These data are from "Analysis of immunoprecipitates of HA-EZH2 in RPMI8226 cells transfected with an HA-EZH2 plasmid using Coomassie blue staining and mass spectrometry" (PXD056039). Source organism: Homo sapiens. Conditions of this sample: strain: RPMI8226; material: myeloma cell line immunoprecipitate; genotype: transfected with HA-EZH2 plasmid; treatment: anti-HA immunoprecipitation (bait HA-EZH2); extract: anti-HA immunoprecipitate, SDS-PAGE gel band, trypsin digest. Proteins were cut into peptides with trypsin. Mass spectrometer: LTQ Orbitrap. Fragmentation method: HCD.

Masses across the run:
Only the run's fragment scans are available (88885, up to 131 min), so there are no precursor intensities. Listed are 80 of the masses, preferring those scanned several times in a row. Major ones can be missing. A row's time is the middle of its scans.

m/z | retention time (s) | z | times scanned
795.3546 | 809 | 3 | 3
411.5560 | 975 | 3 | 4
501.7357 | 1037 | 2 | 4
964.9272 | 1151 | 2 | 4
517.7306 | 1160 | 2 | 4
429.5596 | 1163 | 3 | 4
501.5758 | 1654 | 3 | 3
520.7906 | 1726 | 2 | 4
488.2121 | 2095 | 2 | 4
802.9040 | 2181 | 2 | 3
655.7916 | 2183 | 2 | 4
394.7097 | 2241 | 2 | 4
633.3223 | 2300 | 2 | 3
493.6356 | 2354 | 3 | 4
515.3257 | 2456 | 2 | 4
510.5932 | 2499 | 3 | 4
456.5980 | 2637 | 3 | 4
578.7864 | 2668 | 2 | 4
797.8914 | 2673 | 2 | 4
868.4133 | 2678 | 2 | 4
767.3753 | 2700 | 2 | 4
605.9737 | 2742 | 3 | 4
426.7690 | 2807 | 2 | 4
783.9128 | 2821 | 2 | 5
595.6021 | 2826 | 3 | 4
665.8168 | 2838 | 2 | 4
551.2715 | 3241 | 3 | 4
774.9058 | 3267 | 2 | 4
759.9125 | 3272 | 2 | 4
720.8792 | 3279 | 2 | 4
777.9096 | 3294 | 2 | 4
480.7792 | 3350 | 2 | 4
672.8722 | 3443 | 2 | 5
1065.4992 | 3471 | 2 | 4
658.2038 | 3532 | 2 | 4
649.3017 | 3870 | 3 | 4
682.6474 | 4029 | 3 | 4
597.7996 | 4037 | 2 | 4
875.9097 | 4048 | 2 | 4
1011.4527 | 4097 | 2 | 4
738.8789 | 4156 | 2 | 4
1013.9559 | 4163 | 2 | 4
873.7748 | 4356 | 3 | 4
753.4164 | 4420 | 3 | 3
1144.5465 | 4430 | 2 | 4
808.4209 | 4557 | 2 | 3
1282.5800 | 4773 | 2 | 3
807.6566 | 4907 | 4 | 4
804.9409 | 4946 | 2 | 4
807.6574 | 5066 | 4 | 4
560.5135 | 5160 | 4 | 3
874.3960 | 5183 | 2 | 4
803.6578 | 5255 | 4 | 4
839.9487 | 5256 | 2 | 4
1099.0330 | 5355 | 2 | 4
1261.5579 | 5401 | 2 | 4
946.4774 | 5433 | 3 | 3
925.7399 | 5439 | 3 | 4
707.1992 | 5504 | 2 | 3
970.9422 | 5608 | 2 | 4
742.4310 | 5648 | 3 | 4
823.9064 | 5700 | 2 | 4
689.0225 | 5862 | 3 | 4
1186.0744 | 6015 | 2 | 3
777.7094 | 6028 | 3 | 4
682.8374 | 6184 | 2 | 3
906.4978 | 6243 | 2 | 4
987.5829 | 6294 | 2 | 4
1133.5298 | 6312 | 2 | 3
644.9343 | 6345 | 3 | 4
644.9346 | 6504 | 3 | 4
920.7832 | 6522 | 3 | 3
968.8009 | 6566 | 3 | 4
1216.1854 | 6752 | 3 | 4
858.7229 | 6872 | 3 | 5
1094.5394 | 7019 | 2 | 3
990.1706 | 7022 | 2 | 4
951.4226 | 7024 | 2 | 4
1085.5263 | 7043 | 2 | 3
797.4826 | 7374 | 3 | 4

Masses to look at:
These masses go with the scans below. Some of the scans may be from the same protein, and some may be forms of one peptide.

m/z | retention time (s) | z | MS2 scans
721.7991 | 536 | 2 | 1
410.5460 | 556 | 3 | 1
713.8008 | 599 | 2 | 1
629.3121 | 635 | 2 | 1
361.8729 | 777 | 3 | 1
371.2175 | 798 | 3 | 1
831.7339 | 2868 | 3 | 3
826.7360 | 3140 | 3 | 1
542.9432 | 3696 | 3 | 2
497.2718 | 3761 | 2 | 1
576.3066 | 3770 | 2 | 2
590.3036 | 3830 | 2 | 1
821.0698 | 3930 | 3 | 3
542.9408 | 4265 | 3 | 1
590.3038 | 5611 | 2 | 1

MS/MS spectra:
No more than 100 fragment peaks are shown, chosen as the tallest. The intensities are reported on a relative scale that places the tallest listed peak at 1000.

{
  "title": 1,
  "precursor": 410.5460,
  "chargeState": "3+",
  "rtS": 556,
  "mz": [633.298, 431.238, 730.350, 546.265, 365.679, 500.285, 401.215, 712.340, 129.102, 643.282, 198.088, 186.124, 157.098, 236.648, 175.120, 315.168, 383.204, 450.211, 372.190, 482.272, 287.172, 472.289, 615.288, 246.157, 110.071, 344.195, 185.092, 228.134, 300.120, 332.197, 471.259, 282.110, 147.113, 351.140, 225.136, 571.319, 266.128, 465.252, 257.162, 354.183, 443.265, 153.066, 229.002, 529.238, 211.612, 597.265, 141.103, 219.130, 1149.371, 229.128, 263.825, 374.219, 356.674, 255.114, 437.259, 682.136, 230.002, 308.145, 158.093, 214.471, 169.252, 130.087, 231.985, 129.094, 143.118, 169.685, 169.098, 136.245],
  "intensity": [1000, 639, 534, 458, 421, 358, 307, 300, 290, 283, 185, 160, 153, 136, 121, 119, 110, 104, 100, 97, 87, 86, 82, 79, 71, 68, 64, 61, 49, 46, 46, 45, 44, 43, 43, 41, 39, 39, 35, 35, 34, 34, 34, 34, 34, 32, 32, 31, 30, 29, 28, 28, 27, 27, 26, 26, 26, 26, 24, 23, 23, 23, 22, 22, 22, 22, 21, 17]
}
Best candidate: GKGSAVPSDGQAR [confident, 99%]
Peak assignments:
mz,ion
157.098,PS-CO internal
158.093,y(1)-NH3
169.098,b(2)-NH3
175.120,y(1)
185.092,PS internal
186.124,b(2)
225.136,b(3)-H2O
229.128,y(2)-NH3
246.157,y(2)
282.110,PSD-H2O internal
300.120,PSD internal
308.145,y(6)-H2O^2
315.168,GSAV internal
344.195,KGSA internal
356.674,y(7)-H2O^2
365.679,y(7)^2
374.219,y(3)
383.204,b(5)-H2O
401.215,b(5)
431.238,y(4)
472.289,a(6)
482.272,b(6)-H2O
500.285,b(6)
529.238,y(5)-NH3
546.265,y(5)
615.288,y(6)-H2O
633.298,y(6)
712.340,y(7)-H2O
730.350,y(7)

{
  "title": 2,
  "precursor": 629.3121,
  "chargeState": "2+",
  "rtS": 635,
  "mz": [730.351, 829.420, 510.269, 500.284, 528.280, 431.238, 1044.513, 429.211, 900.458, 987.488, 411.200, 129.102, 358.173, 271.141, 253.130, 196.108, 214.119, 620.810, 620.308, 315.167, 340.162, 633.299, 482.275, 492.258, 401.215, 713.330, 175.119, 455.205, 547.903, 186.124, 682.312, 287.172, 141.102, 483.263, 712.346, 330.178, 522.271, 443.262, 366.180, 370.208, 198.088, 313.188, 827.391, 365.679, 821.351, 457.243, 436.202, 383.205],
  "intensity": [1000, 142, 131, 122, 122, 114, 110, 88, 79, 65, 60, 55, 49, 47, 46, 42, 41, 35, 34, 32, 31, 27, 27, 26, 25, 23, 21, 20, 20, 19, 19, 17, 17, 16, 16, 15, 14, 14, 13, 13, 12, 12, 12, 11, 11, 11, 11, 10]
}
Against scan 1, this peptide measures about 27.99 Da heavier. The peaks in common include that scan's y(1), y(4), y(6), y(7) and y(7)^2. Shifted by that mass: scan 1's b(2) to 214.119, b(5) to 429.211, b(6) to 528.280.
Best candidate: [Formyl]-GKGSAVPSDGQAR [likely, 80%] / GK[Formyl]GSAVPSDGQAR [unlikely, 5%]
Peak assignments (top candidate):
mz,ion
175.119,y(1)
186.124,a(2)
196.108,b(2)-H2O
214.119,b(2)
253.130,b(3)-H2O
271.141,b(3)
315.167,GSAV internal
330.178,a(4)
340.162,b(4)-H2O
358.173,b(4)
365.679,y(7)^2
401.215,a(5)
411.200,b(5)-H2O
429.211,b(5)
431.238,y(4)
500.284,a(6)
510.269,b(6)-H2O
528.280,b(6)
620.308,parent-H2O^2
620.810,parent-H2O^2 M+1
633.299,y(6)
712.346,y(7)-H2O
713.330,y(7)-NH3
730.351,y(7)
827.391,b(9)
829.420,y(8)
900.458,y(9)
987.488,y(10)
1044.513,y(11)

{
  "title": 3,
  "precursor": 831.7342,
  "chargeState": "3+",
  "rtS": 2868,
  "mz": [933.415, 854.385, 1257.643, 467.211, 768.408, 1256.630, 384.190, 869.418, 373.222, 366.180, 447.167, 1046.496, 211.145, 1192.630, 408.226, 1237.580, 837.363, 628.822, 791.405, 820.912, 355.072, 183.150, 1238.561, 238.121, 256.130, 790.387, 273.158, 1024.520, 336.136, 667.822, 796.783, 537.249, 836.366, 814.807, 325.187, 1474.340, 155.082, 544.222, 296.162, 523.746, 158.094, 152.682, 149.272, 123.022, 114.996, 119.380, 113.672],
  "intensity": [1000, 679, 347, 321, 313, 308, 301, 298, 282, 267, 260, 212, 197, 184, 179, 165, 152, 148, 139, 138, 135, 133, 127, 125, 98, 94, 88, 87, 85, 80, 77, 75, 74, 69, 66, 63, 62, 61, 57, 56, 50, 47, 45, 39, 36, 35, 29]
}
Best candidate: M[Oxidation]GNQPPGGVPGTQPLLPNSM[Oxidation]DPTR [probable, 90%]
Peak assignments:
mz,ion
155.082,PG internal
158.094,y(1)-NH3
183.150,PL-CO internal
211.145,PL internal
238.121,PGT-H2O internal
256.130,PGT internal
325.187,LPN internal
373.222,y(3)
384.190,PGTQ internal
408.226,PPGGV internal
447.167,b(4)
467.211,y(8)^2
523.746,y(9)^2
544.222,b(5)
628.822,y(11)^2
790.387,b(9)-CH4SO
836.366,y(7)
837.363,b(9)-NH3
854.385,b(9)
869.418,y(8)-CH4SO
933.415,y(8)
1046.496,y(9)
1237.580,b(13)
1256.630,y(11)
1257.643,y(11) M+1

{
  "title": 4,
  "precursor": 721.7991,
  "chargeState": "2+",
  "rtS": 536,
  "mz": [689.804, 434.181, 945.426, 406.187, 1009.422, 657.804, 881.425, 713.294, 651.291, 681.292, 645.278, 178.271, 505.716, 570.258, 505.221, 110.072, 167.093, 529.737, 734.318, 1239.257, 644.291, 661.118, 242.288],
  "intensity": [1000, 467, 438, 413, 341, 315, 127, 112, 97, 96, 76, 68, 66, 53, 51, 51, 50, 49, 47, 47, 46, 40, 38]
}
Best candidate: [Gln->pyro-Glu]-QQGHPNM[Oxidation]GGSM[Oxidation]QR [probable, 90%]
Peak assignments:
mz,ion
110.072,Imm-H
406.187,a(4)
434.181,b(4)
505.221,y(9)^2
645.278,b(6)
651.291,y(6)
689.804,parent-CH4SO^2
713.294,parent-NH3^2
945.426,y(9)-CH4SO
1009.422,y(9)

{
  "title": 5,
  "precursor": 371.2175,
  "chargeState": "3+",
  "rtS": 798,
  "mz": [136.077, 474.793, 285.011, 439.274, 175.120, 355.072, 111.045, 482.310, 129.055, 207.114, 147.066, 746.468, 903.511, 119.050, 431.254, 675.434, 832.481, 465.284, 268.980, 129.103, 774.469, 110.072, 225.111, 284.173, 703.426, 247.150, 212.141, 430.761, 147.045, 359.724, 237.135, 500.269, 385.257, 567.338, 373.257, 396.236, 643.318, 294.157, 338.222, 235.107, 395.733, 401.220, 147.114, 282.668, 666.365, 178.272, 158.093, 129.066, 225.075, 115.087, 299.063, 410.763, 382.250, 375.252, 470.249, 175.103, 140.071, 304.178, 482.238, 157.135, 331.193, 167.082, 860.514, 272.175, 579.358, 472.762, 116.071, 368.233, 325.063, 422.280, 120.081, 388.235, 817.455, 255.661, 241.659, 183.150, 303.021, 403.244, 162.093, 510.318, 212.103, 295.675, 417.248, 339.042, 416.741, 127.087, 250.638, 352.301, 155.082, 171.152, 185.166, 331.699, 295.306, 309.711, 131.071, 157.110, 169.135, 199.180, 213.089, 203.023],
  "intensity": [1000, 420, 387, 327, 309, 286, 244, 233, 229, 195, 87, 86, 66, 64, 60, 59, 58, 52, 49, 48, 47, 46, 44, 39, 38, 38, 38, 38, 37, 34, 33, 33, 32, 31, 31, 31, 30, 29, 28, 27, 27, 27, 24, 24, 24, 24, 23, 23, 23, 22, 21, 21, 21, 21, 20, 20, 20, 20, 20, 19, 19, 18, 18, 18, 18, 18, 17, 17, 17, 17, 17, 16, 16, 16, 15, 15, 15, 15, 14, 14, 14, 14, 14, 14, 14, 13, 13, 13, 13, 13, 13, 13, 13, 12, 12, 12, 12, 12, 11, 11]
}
Best candidate: YAGGPR[Dimethyl]PPIR [probable, 90%]
Peak assignments:
mz,ion
127.087,GP-CO internal
129.066,AG internal
136.077,Imm-Y
155.082,GP internal
157.110,y(1)-H2O
158.093,y(1)-NH3
175.120,y(1)
207.114,a(2)
212.103,GGP internal
235.107,b(2)
241.659,y(4)^2
368.233,y(3)-NH3
382.250,y(6)^2
385.257,y(3)
396.236,GGPR[Dimethyl] internal
410.763,y(7)^2
430.761,y(8)-NH3^2
439.274,y(8)^2
465.284,y(4)-NH3
474.793,y(9)^2
482.310,y(4)
746.468,y(6)-NH3
860.514,y(8)-NH3

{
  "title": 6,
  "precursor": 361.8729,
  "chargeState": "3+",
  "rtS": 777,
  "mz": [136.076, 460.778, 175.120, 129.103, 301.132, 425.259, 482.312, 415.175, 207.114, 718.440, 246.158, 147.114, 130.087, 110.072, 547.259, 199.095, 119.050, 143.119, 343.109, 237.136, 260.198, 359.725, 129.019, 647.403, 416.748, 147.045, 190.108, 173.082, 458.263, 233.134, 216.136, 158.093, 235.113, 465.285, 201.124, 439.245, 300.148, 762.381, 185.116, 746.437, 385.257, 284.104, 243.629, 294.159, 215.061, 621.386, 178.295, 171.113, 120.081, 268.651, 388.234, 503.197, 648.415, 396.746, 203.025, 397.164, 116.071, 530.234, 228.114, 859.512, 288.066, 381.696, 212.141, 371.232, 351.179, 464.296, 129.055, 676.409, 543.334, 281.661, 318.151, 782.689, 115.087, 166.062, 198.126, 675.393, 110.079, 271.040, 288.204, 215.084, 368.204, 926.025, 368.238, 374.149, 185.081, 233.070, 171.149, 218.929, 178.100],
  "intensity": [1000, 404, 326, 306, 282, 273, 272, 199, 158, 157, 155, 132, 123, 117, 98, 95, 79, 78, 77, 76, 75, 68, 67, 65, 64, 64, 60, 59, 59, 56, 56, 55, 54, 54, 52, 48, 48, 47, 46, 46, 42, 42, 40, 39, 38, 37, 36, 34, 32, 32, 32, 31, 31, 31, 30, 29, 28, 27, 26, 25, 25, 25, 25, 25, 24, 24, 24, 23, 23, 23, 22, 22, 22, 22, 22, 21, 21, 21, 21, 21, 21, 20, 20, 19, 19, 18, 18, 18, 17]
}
Compared with scan 5, the neutral mass is about 28.03 Da lighter. The peaks in common include that scan's y(1), y(3) and y(4). Shifted by that mass, divided by the ion's charge: scan 5's y(6)^2 to 368.238, y(7)^2 to 396.746, y(8)^2 to 425.259, y(9)^2 to 460.778.
Best candidate: YAGGPRPPIR [confident, 99%]
Peak assignments:
mz,ion
136.076,Imm-Y
158.093,y(1)-NH3
175.120,y(1)
207.114,a(2)
288.204,y(2)
359.725,y(6)-NH3^2
368.204,GGPR internal
368.238,y(6)^2
385.257,y(3)
388.234,y(7)-NH3^2
396.746,y(7)^2
416.748,y(8)-NH3^2
425.259,y(8)^2
460.778,y(9)^2
465.285,y(4)-NH3
482.312,y(4)
621.386,y(5)-NH3
718.440,y(6)-NH3

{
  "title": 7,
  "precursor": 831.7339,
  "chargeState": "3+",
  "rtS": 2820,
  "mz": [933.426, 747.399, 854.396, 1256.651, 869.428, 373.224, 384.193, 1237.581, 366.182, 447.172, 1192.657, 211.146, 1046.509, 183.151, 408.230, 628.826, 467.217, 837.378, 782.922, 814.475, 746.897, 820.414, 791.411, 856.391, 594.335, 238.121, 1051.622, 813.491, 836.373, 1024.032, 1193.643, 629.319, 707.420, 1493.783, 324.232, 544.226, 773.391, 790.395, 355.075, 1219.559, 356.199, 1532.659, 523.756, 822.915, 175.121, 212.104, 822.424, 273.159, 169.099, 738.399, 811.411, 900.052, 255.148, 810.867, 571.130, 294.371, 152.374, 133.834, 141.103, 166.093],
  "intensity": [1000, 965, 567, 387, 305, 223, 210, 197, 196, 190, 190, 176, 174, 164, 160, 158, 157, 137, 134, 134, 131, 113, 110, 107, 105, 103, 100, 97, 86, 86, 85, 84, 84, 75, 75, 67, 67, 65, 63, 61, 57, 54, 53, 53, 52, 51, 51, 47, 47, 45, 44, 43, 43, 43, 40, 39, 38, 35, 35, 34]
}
The same precursor as scan 3. Recurring here: scan 3's y(3), y(7), y(8), y(8)^2, y(9), y(9)^2, y(11) and y(11)^2.
Best candidate: M[Oxidation]GNQPPGGVPGTQPLLPNSM[Oxidation]DPTR [probable, 90%]
Peak assignments:
mz,ion
175.121,y(1)
183.151,PL-CO internal
211.146,PL internal
212.104,PN internal
324.232,PLL internal
356.199,y(3)-NH3
373.224,y(3)
384.193,PGTQ internal
408.230,PPGGV internal
447.172,b(4)
467.217,y(8)^2
523.756,y(9)^2
544.226,b(5)
594.335,PGTQPL internal
628.826,y(11)^2
790.395,b(9)-CH4SO
811.411,y(15)-H2O^2
820.414,y(15)^2
836.373,y(7)
837.378,b(9)-NH3
854.396,b(9)
869.428,y(8)-CH4SO
933.426,y(8)
1024.032,y(20)^2
1046.509,y(9)
1192.657,y(11)-CH4SO
1219.559,b(13)-H2O
1237.581,b(13)
1256.651,y(11)

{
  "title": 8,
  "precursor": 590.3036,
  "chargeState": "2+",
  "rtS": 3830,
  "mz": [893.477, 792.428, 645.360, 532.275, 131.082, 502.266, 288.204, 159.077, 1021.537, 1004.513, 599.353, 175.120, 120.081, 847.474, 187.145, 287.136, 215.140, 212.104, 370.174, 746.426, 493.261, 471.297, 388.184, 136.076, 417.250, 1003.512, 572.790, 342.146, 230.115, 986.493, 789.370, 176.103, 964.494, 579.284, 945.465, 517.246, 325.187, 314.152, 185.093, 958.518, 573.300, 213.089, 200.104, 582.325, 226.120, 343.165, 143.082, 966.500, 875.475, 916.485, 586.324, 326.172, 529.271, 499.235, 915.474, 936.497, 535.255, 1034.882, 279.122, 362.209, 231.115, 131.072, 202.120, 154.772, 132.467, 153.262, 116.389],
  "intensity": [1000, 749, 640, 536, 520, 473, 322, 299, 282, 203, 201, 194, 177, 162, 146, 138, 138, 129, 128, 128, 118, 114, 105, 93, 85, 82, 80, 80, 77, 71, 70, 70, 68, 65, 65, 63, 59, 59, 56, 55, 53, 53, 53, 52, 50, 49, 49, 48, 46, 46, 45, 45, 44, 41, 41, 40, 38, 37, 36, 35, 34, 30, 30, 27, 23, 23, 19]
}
Best candidate: SAQTFLS[Formyl]EIR [probable, 90%]
Peak assignments:
mz,ion
120.081,Imm-F
131.082,a(2)
159.077,b(2)
175.120,y(1)
200.104,AQ internal
202.120,QT-CO internal
212.104,QT-H2O internal
230.115,QT internal
287.136,b(3)
288.204,y(2)
362.209,TFL internal
370.174,b(4)-H2O
388.184,b(4)
417.250,y(3)
502.266,y(8)-H2O^2
517.246,b(5)-H2O
532.275,y(4)
535.255,b(5)
645.360,y(5)
792.428,y(6)
893.477,y(7)
1004.513,y(8)-NH3
1021.537,y(8)

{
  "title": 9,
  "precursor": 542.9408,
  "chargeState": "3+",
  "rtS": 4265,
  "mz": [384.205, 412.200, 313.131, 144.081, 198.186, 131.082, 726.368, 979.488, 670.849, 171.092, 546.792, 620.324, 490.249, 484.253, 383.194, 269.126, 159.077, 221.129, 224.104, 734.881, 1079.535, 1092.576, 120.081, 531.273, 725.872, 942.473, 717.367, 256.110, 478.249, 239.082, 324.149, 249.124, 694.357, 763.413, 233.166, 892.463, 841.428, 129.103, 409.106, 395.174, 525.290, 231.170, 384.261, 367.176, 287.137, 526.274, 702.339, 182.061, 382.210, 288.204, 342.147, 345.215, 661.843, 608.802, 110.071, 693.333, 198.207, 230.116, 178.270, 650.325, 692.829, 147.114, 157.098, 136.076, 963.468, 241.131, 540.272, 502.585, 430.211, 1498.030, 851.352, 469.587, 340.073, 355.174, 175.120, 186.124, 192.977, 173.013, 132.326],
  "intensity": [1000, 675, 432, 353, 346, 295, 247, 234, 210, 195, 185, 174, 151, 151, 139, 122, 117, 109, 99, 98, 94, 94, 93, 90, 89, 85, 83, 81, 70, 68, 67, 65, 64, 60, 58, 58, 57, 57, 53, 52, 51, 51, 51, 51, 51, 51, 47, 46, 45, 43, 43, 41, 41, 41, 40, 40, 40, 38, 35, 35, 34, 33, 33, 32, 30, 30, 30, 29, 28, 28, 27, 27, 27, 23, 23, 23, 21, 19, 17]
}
Compared with scan 8, this peptide measures about 447.21 Da heavier. Recurring here: that scan's b(2) and b(3). Moved by the same mass: that scan's y(4) to 979.488 (y(7) here), y(5) to 1092.576 (y(8) here).
Best candidate: SAQTFLSEIRW[Dioxidation]EK [probable, 85%]
Peak assignments:
mz,ion
120.081,Imm-F
129.103,y(1)-H2O
131.082,a(2)
147.114,y(1)
159.077,b(2)
269.126,b(3)-H2O
287.137,b(3)
382.210,y(5)^2
490.249,y(7)^2
546.792,y(8)^2
620.324,y(9)^2
650.325,y(4)
661.843,y(10)-H2O^2
670.849,y(10)^2
717.367,b(7)-H2O
725.872,y(11)-H2O^2
726.368,y(11)-NH3^2
734.881,y(11)^2
763.413,y(5)
892.463,y(6)
979.488,y(7)
1092.576,y(8)

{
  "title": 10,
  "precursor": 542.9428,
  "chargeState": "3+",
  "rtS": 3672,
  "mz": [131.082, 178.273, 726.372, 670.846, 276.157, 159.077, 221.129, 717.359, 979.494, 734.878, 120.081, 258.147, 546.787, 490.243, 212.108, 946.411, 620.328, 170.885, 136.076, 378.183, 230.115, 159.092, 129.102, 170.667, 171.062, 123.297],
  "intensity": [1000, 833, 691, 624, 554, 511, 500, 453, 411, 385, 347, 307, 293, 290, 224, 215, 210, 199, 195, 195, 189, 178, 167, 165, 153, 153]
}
Same precursor as scan 9, but 10 min earlier. Recurring here: that scan's b(2), y(7), y(7)^2, y(8)^2, y(9)^2, y(10)^2 and y(11)^2.
Best candidate: SAQTFLSEIRW[Dioxidation]EK [likely, 80%]
Peak assignments:
mz,ion
120.081,Imm-F
129.102,y(1)-H2O
131.082,a(2)
159.077,b(2)
159.092,Imm-W
230.115,QT internal
258.147,y(2)-H2O
276.157,y(2)
490.243,y(7)^2
546.787,y(8)^2
620.328,y(9)^2
670.846,y(10)^2
717.359,b(7)-H2O
726.372,y(11)-NH3^2
734.878,y(11)^2
979.494,y(7)

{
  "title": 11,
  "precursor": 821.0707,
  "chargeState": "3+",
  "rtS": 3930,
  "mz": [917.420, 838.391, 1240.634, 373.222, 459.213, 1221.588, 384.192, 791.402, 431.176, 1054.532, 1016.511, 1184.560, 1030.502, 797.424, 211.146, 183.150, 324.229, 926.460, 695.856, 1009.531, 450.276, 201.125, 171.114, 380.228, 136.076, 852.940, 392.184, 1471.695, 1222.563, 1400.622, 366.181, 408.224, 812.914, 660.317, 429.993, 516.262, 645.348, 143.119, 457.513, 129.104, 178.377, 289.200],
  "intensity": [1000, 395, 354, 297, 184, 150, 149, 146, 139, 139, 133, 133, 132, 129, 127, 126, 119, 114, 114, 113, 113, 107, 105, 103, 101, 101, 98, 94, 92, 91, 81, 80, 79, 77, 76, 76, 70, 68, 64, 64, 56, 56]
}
Best candidate: MGNQPPGGVPGTQPLLPNSMDPTR [probable, 90%]
Peak assignments:
mz,ion
183.150,PL-CO internal
211.146,PL internal
324.229,PLL internal
373.222,y(3)
384.192,PGTQ internal
408.224,PPGGV internal
431.176,b(4)
459.213,y(8)^2
838.391,b(9)
852.940,y(16)-H2O^2
917.420,y(8)
1030.502,y(9)
1221.588,b(13)
1240.634,y(11)

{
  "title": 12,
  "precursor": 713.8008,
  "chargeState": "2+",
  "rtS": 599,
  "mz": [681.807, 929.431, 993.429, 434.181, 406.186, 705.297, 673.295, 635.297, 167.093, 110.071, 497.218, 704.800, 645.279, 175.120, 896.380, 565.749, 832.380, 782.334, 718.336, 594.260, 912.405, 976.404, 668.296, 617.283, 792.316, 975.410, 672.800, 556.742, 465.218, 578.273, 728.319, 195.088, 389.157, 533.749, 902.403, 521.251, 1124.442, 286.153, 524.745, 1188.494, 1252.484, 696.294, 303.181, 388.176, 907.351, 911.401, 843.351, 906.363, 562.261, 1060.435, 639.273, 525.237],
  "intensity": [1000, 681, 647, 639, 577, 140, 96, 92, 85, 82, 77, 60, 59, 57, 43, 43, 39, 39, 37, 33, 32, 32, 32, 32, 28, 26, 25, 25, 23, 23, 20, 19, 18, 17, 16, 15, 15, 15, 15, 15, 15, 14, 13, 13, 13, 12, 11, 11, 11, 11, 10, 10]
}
Compared with scan 4, the neutral mass is about 16.00 Da lighter. Recurring here: scan 4's b(4) and b(6). Moved by the same mass, divided by the ion's charge: that scan's y(6) to 635.297, y(9) to 993.429, y(9)^2 to 497.218.
Best candidate: [Gln->pyro-Glu]-QQGHPNM[Oxidation]GGSMQR [confident, 99%]
Peak assignments:
mz,ion
110.071,Imm-H
167.093,GH-CO internal
175.120,y(1)
195.088,GH internal
286.153,y(2)-NH3
303.181,y(2)
406.186,a(4)
434.181,b(4)
465.218,y(9)-CH4SO^2
497.218,y(9)^2
521.251,y(4)
533.749,y(10)-CH4SO^2
556.742,y(10)-H2O^2
562.261,y(11)-CH4SO^2
565.749,y(10)^2
578.273,y(5)
594.260,y(11)^2
617.283,y(6)-H2O
635.297,y(6)
645.279,b(6)
681.807,parent-CH4SO^2
704.800,parent-H2O^2
705.297,parent-NH3^2
718.336,y(7)-CH4SO
728.319,b(7)-CH4SO
782.334,y(7)
792.316,b(7)
832.380,y(8)-CH4SO
896.380,y(8)
906.363,b(9)
929.431,y(9)-CH4SO
975.410,y(9)-H2O
976.404,y(9)-NH3
993.429,y(9)
1060.435,b(11)-CH4SO
1124.442,b(11)
1188.494,b(12)-CH4SO
1252.484,b(12)

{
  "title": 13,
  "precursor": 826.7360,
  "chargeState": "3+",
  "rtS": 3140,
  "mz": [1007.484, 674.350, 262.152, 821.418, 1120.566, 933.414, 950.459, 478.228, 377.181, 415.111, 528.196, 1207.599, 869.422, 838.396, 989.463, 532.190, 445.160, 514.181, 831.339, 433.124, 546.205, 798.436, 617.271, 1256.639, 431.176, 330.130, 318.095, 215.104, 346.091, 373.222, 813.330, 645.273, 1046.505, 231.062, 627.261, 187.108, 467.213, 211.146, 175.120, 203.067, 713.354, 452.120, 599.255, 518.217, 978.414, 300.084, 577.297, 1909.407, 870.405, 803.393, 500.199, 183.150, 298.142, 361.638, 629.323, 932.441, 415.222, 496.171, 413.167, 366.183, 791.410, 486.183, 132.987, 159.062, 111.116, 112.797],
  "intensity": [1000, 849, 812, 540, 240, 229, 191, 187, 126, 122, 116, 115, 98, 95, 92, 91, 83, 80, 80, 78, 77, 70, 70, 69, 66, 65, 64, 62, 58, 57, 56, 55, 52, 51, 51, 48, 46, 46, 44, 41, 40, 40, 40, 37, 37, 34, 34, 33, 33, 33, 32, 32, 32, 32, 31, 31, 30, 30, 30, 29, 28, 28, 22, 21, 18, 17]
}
Best candidate: MGNQPPGGVPGTQPLLPNSM[Oxidation]DPTR at M+1 [probable, 90%]
Peak assignments:
mz,ion
175.120,y(1)
373.222,y(3)
413.167,b(4)-H2O
431.176,b(4)
467.213,y(8)^2
617.271,y(5)-H2O
838.396,b(9)
869.422,y(8)-CH4SO
933.414,y(8)
1046.505,y(9)
1256.639,y(11)

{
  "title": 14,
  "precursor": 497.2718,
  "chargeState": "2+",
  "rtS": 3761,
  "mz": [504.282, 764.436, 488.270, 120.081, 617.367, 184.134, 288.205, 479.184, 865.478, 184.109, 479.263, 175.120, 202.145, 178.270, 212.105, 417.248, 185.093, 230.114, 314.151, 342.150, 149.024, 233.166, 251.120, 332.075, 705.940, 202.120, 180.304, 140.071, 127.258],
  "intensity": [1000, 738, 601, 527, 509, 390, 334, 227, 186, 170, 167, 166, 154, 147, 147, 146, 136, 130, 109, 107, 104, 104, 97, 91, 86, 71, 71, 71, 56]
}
Relative to scan 8, the neutral mass is about 186.06 Da lighter. Shared peaks include scan 8's y(1), y(2) and y(3).
Best candidate: QTFLSEIR [confident, 99%]
Peak assignments:
mz,ion
120.081,Imm-F
175.120,y(1)
202.120,a(2)
212.105,b(2)-H2O
230.114,b(2)
288.205,y(2)
417.248,y(3)
488.270,parent-H2O^2
504.282,y(4)
617.367,y(5)
764.436,y(6)
865.478,y(7)

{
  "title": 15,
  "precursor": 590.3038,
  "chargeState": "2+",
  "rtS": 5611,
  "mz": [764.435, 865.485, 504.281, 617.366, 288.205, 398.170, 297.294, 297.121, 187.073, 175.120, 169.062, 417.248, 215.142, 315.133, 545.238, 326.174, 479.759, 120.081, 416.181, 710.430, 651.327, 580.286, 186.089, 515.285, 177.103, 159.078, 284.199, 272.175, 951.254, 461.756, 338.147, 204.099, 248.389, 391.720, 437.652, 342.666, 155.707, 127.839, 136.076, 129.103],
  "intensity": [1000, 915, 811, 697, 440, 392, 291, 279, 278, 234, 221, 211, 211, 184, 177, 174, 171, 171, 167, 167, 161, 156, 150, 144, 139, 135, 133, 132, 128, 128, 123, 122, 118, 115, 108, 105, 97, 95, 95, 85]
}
The same precursor as scan 8, but 30 min later. A modification may sit on another residue here, which would move the fragments between the two sites. The peaks in common include that scan's y(1), y(2) and y(3).
Best candidate: [Formyl]-SAQTFLSEIR [probable, 85%]
Peak assignments:
mz,ion
120.081,Imm-F
159.078,a(2)
169.062,b(2)-H2O
175.120,y(1)
187.073,b(2)
288.205,y(2)
297.121,b(3)-H2O
315.133,b(3)
398.170,b(4)-H2O
416.181,b(4)
417.248,y(3)
504.281,y(4)
545.238,b(5)-H2O
617.366,y(5)
764.435,y(6)
865.485,y(7)

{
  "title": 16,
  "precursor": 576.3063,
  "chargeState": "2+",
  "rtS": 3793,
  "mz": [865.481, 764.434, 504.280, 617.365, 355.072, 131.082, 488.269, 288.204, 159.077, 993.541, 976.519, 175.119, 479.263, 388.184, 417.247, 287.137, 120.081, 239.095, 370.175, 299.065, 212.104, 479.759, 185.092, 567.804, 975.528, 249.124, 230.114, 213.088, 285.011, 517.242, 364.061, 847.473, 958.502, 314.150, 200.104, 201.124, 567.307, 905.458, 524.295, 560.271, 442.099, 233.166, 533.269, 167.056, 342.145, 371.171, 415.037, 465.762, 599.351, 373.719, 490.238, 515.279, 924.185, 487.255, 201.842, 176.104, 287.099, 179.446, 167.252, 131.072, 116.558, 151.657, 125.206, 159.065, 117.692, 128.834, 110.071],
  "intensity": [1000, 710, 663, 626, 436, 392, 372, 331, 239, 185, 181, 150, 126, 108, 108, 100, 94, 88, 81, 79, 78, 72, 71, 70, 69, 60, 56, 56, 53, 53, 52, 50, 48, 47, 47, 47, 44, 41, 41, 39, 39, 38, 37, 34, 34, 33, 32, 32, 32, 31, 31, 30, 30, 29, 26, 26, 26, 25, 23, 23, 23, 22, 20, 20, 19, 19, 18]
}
Compared with scan 8, this peptide measures about 27.99 Da lighter. Recurring here: that scan's b(2), b(3), b(4), y(1), y(2) and y(3). Moved by the same mass: that scan's y(4) to 504.280, y(5) to 617.365, y(6) to 764.434, y(7) to 865.481, y(8) to 993.541.
Best candidate: SAQTFLSEIR [confident, 99%]
Peak assignments:
mz,ion
120.081,Imm-F
131.082,a(2)
159.077,b(2)
175.119,y(1)
200.104,AQ internal
201.124,LS internal
212.104,QT-H2O internal
230.114,QT internal
249.124,TF internal
287.137,b(3)
288.204,y(2)
370.175,b(4)-H2O
373.719,y(6)-H2O^2
388.184,b(4)
417.247,y(3)
487.255,y(4)-NH3
488.269,y(8)-H2O^2
504.280,y(4)
517.242,b(5)-H2O
567.307,parent-H2O^2
599.351,y(5)-H2O
617.365,y(5)
764.434,y(6)
847.473,y(7)-H2O
865.481,y(7)
975.528,y(8)-H2O
976.519,y(8)-NH3
993.541,y(8)

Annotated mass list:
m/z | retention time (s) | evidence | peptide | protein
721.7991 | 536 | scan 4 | [Gln->pyro-Glu]-QQGHPNM[Oxidation]GGSM[Oxidation]QR | SSBP3
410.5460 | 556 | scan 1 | GKGSAVPSDGQAR | SSBP3
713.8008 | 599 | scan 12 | [Gln->pyro-Glu]-QQGHPNM[Oxidation]GGSMQR | SSBP3
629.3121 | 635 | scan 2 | [Formyl]-GKGSAVPSDGQAR (site uncertain) | SSBP3
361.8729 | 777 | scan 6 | YAGGPRPPIR | SSBP3
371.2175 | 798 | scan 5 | YAGGPR[Dimethyl]PPIR | SSBP3
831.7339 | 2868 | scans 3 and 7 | M[Oxidation]GNQPPGGVPGTQPLLPNSM[Oxidation]DPTR | SSBP3
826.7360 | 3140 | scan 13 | MGNQPPGGVPGTQPLLPNSM[Oxidation]DPTR at M+1 | SSBP3
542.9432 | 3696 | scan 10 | SAQTFLSEIRW[Dioxidation]EK (uncertain) | SSBP3 (or a close relative), if the peptide is right
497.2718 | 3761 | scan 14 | QTFLSEIR | SSBP3 (or a close relative)
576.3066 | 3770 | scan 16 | SAQTFLSEIR | SSBP3 (or a close relative)
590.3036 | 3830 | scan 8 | SAQTFLS[Formyl]EIR | SSBP3 (or a close relative)
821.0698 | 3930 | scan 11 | MGNQPPGGVPGTQPLLPNSMDPTR | SSBP3
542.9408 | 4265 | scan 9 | SAQTFLSEIRW[Dioxidation]EK | SSBP3 (or a close relative)
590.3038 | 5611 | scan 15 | [Formyl]-SAQTFLSEIR | SSBP3 (or a close relative)

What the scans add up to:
- Scans 1, 2, 3, 4, 5, 6, 7, 8, 9, 11, 12, 13, 14, 15 and 16: 7 peptides of Single-stranded DNA-binding protein 3 (SSBP3, Q9BWW4). These scans cover residues 5-17, 36-48 and 156-202 of its 388 residues. 3 of the peptides could also come from a close relative. Scan 10 may belong here too.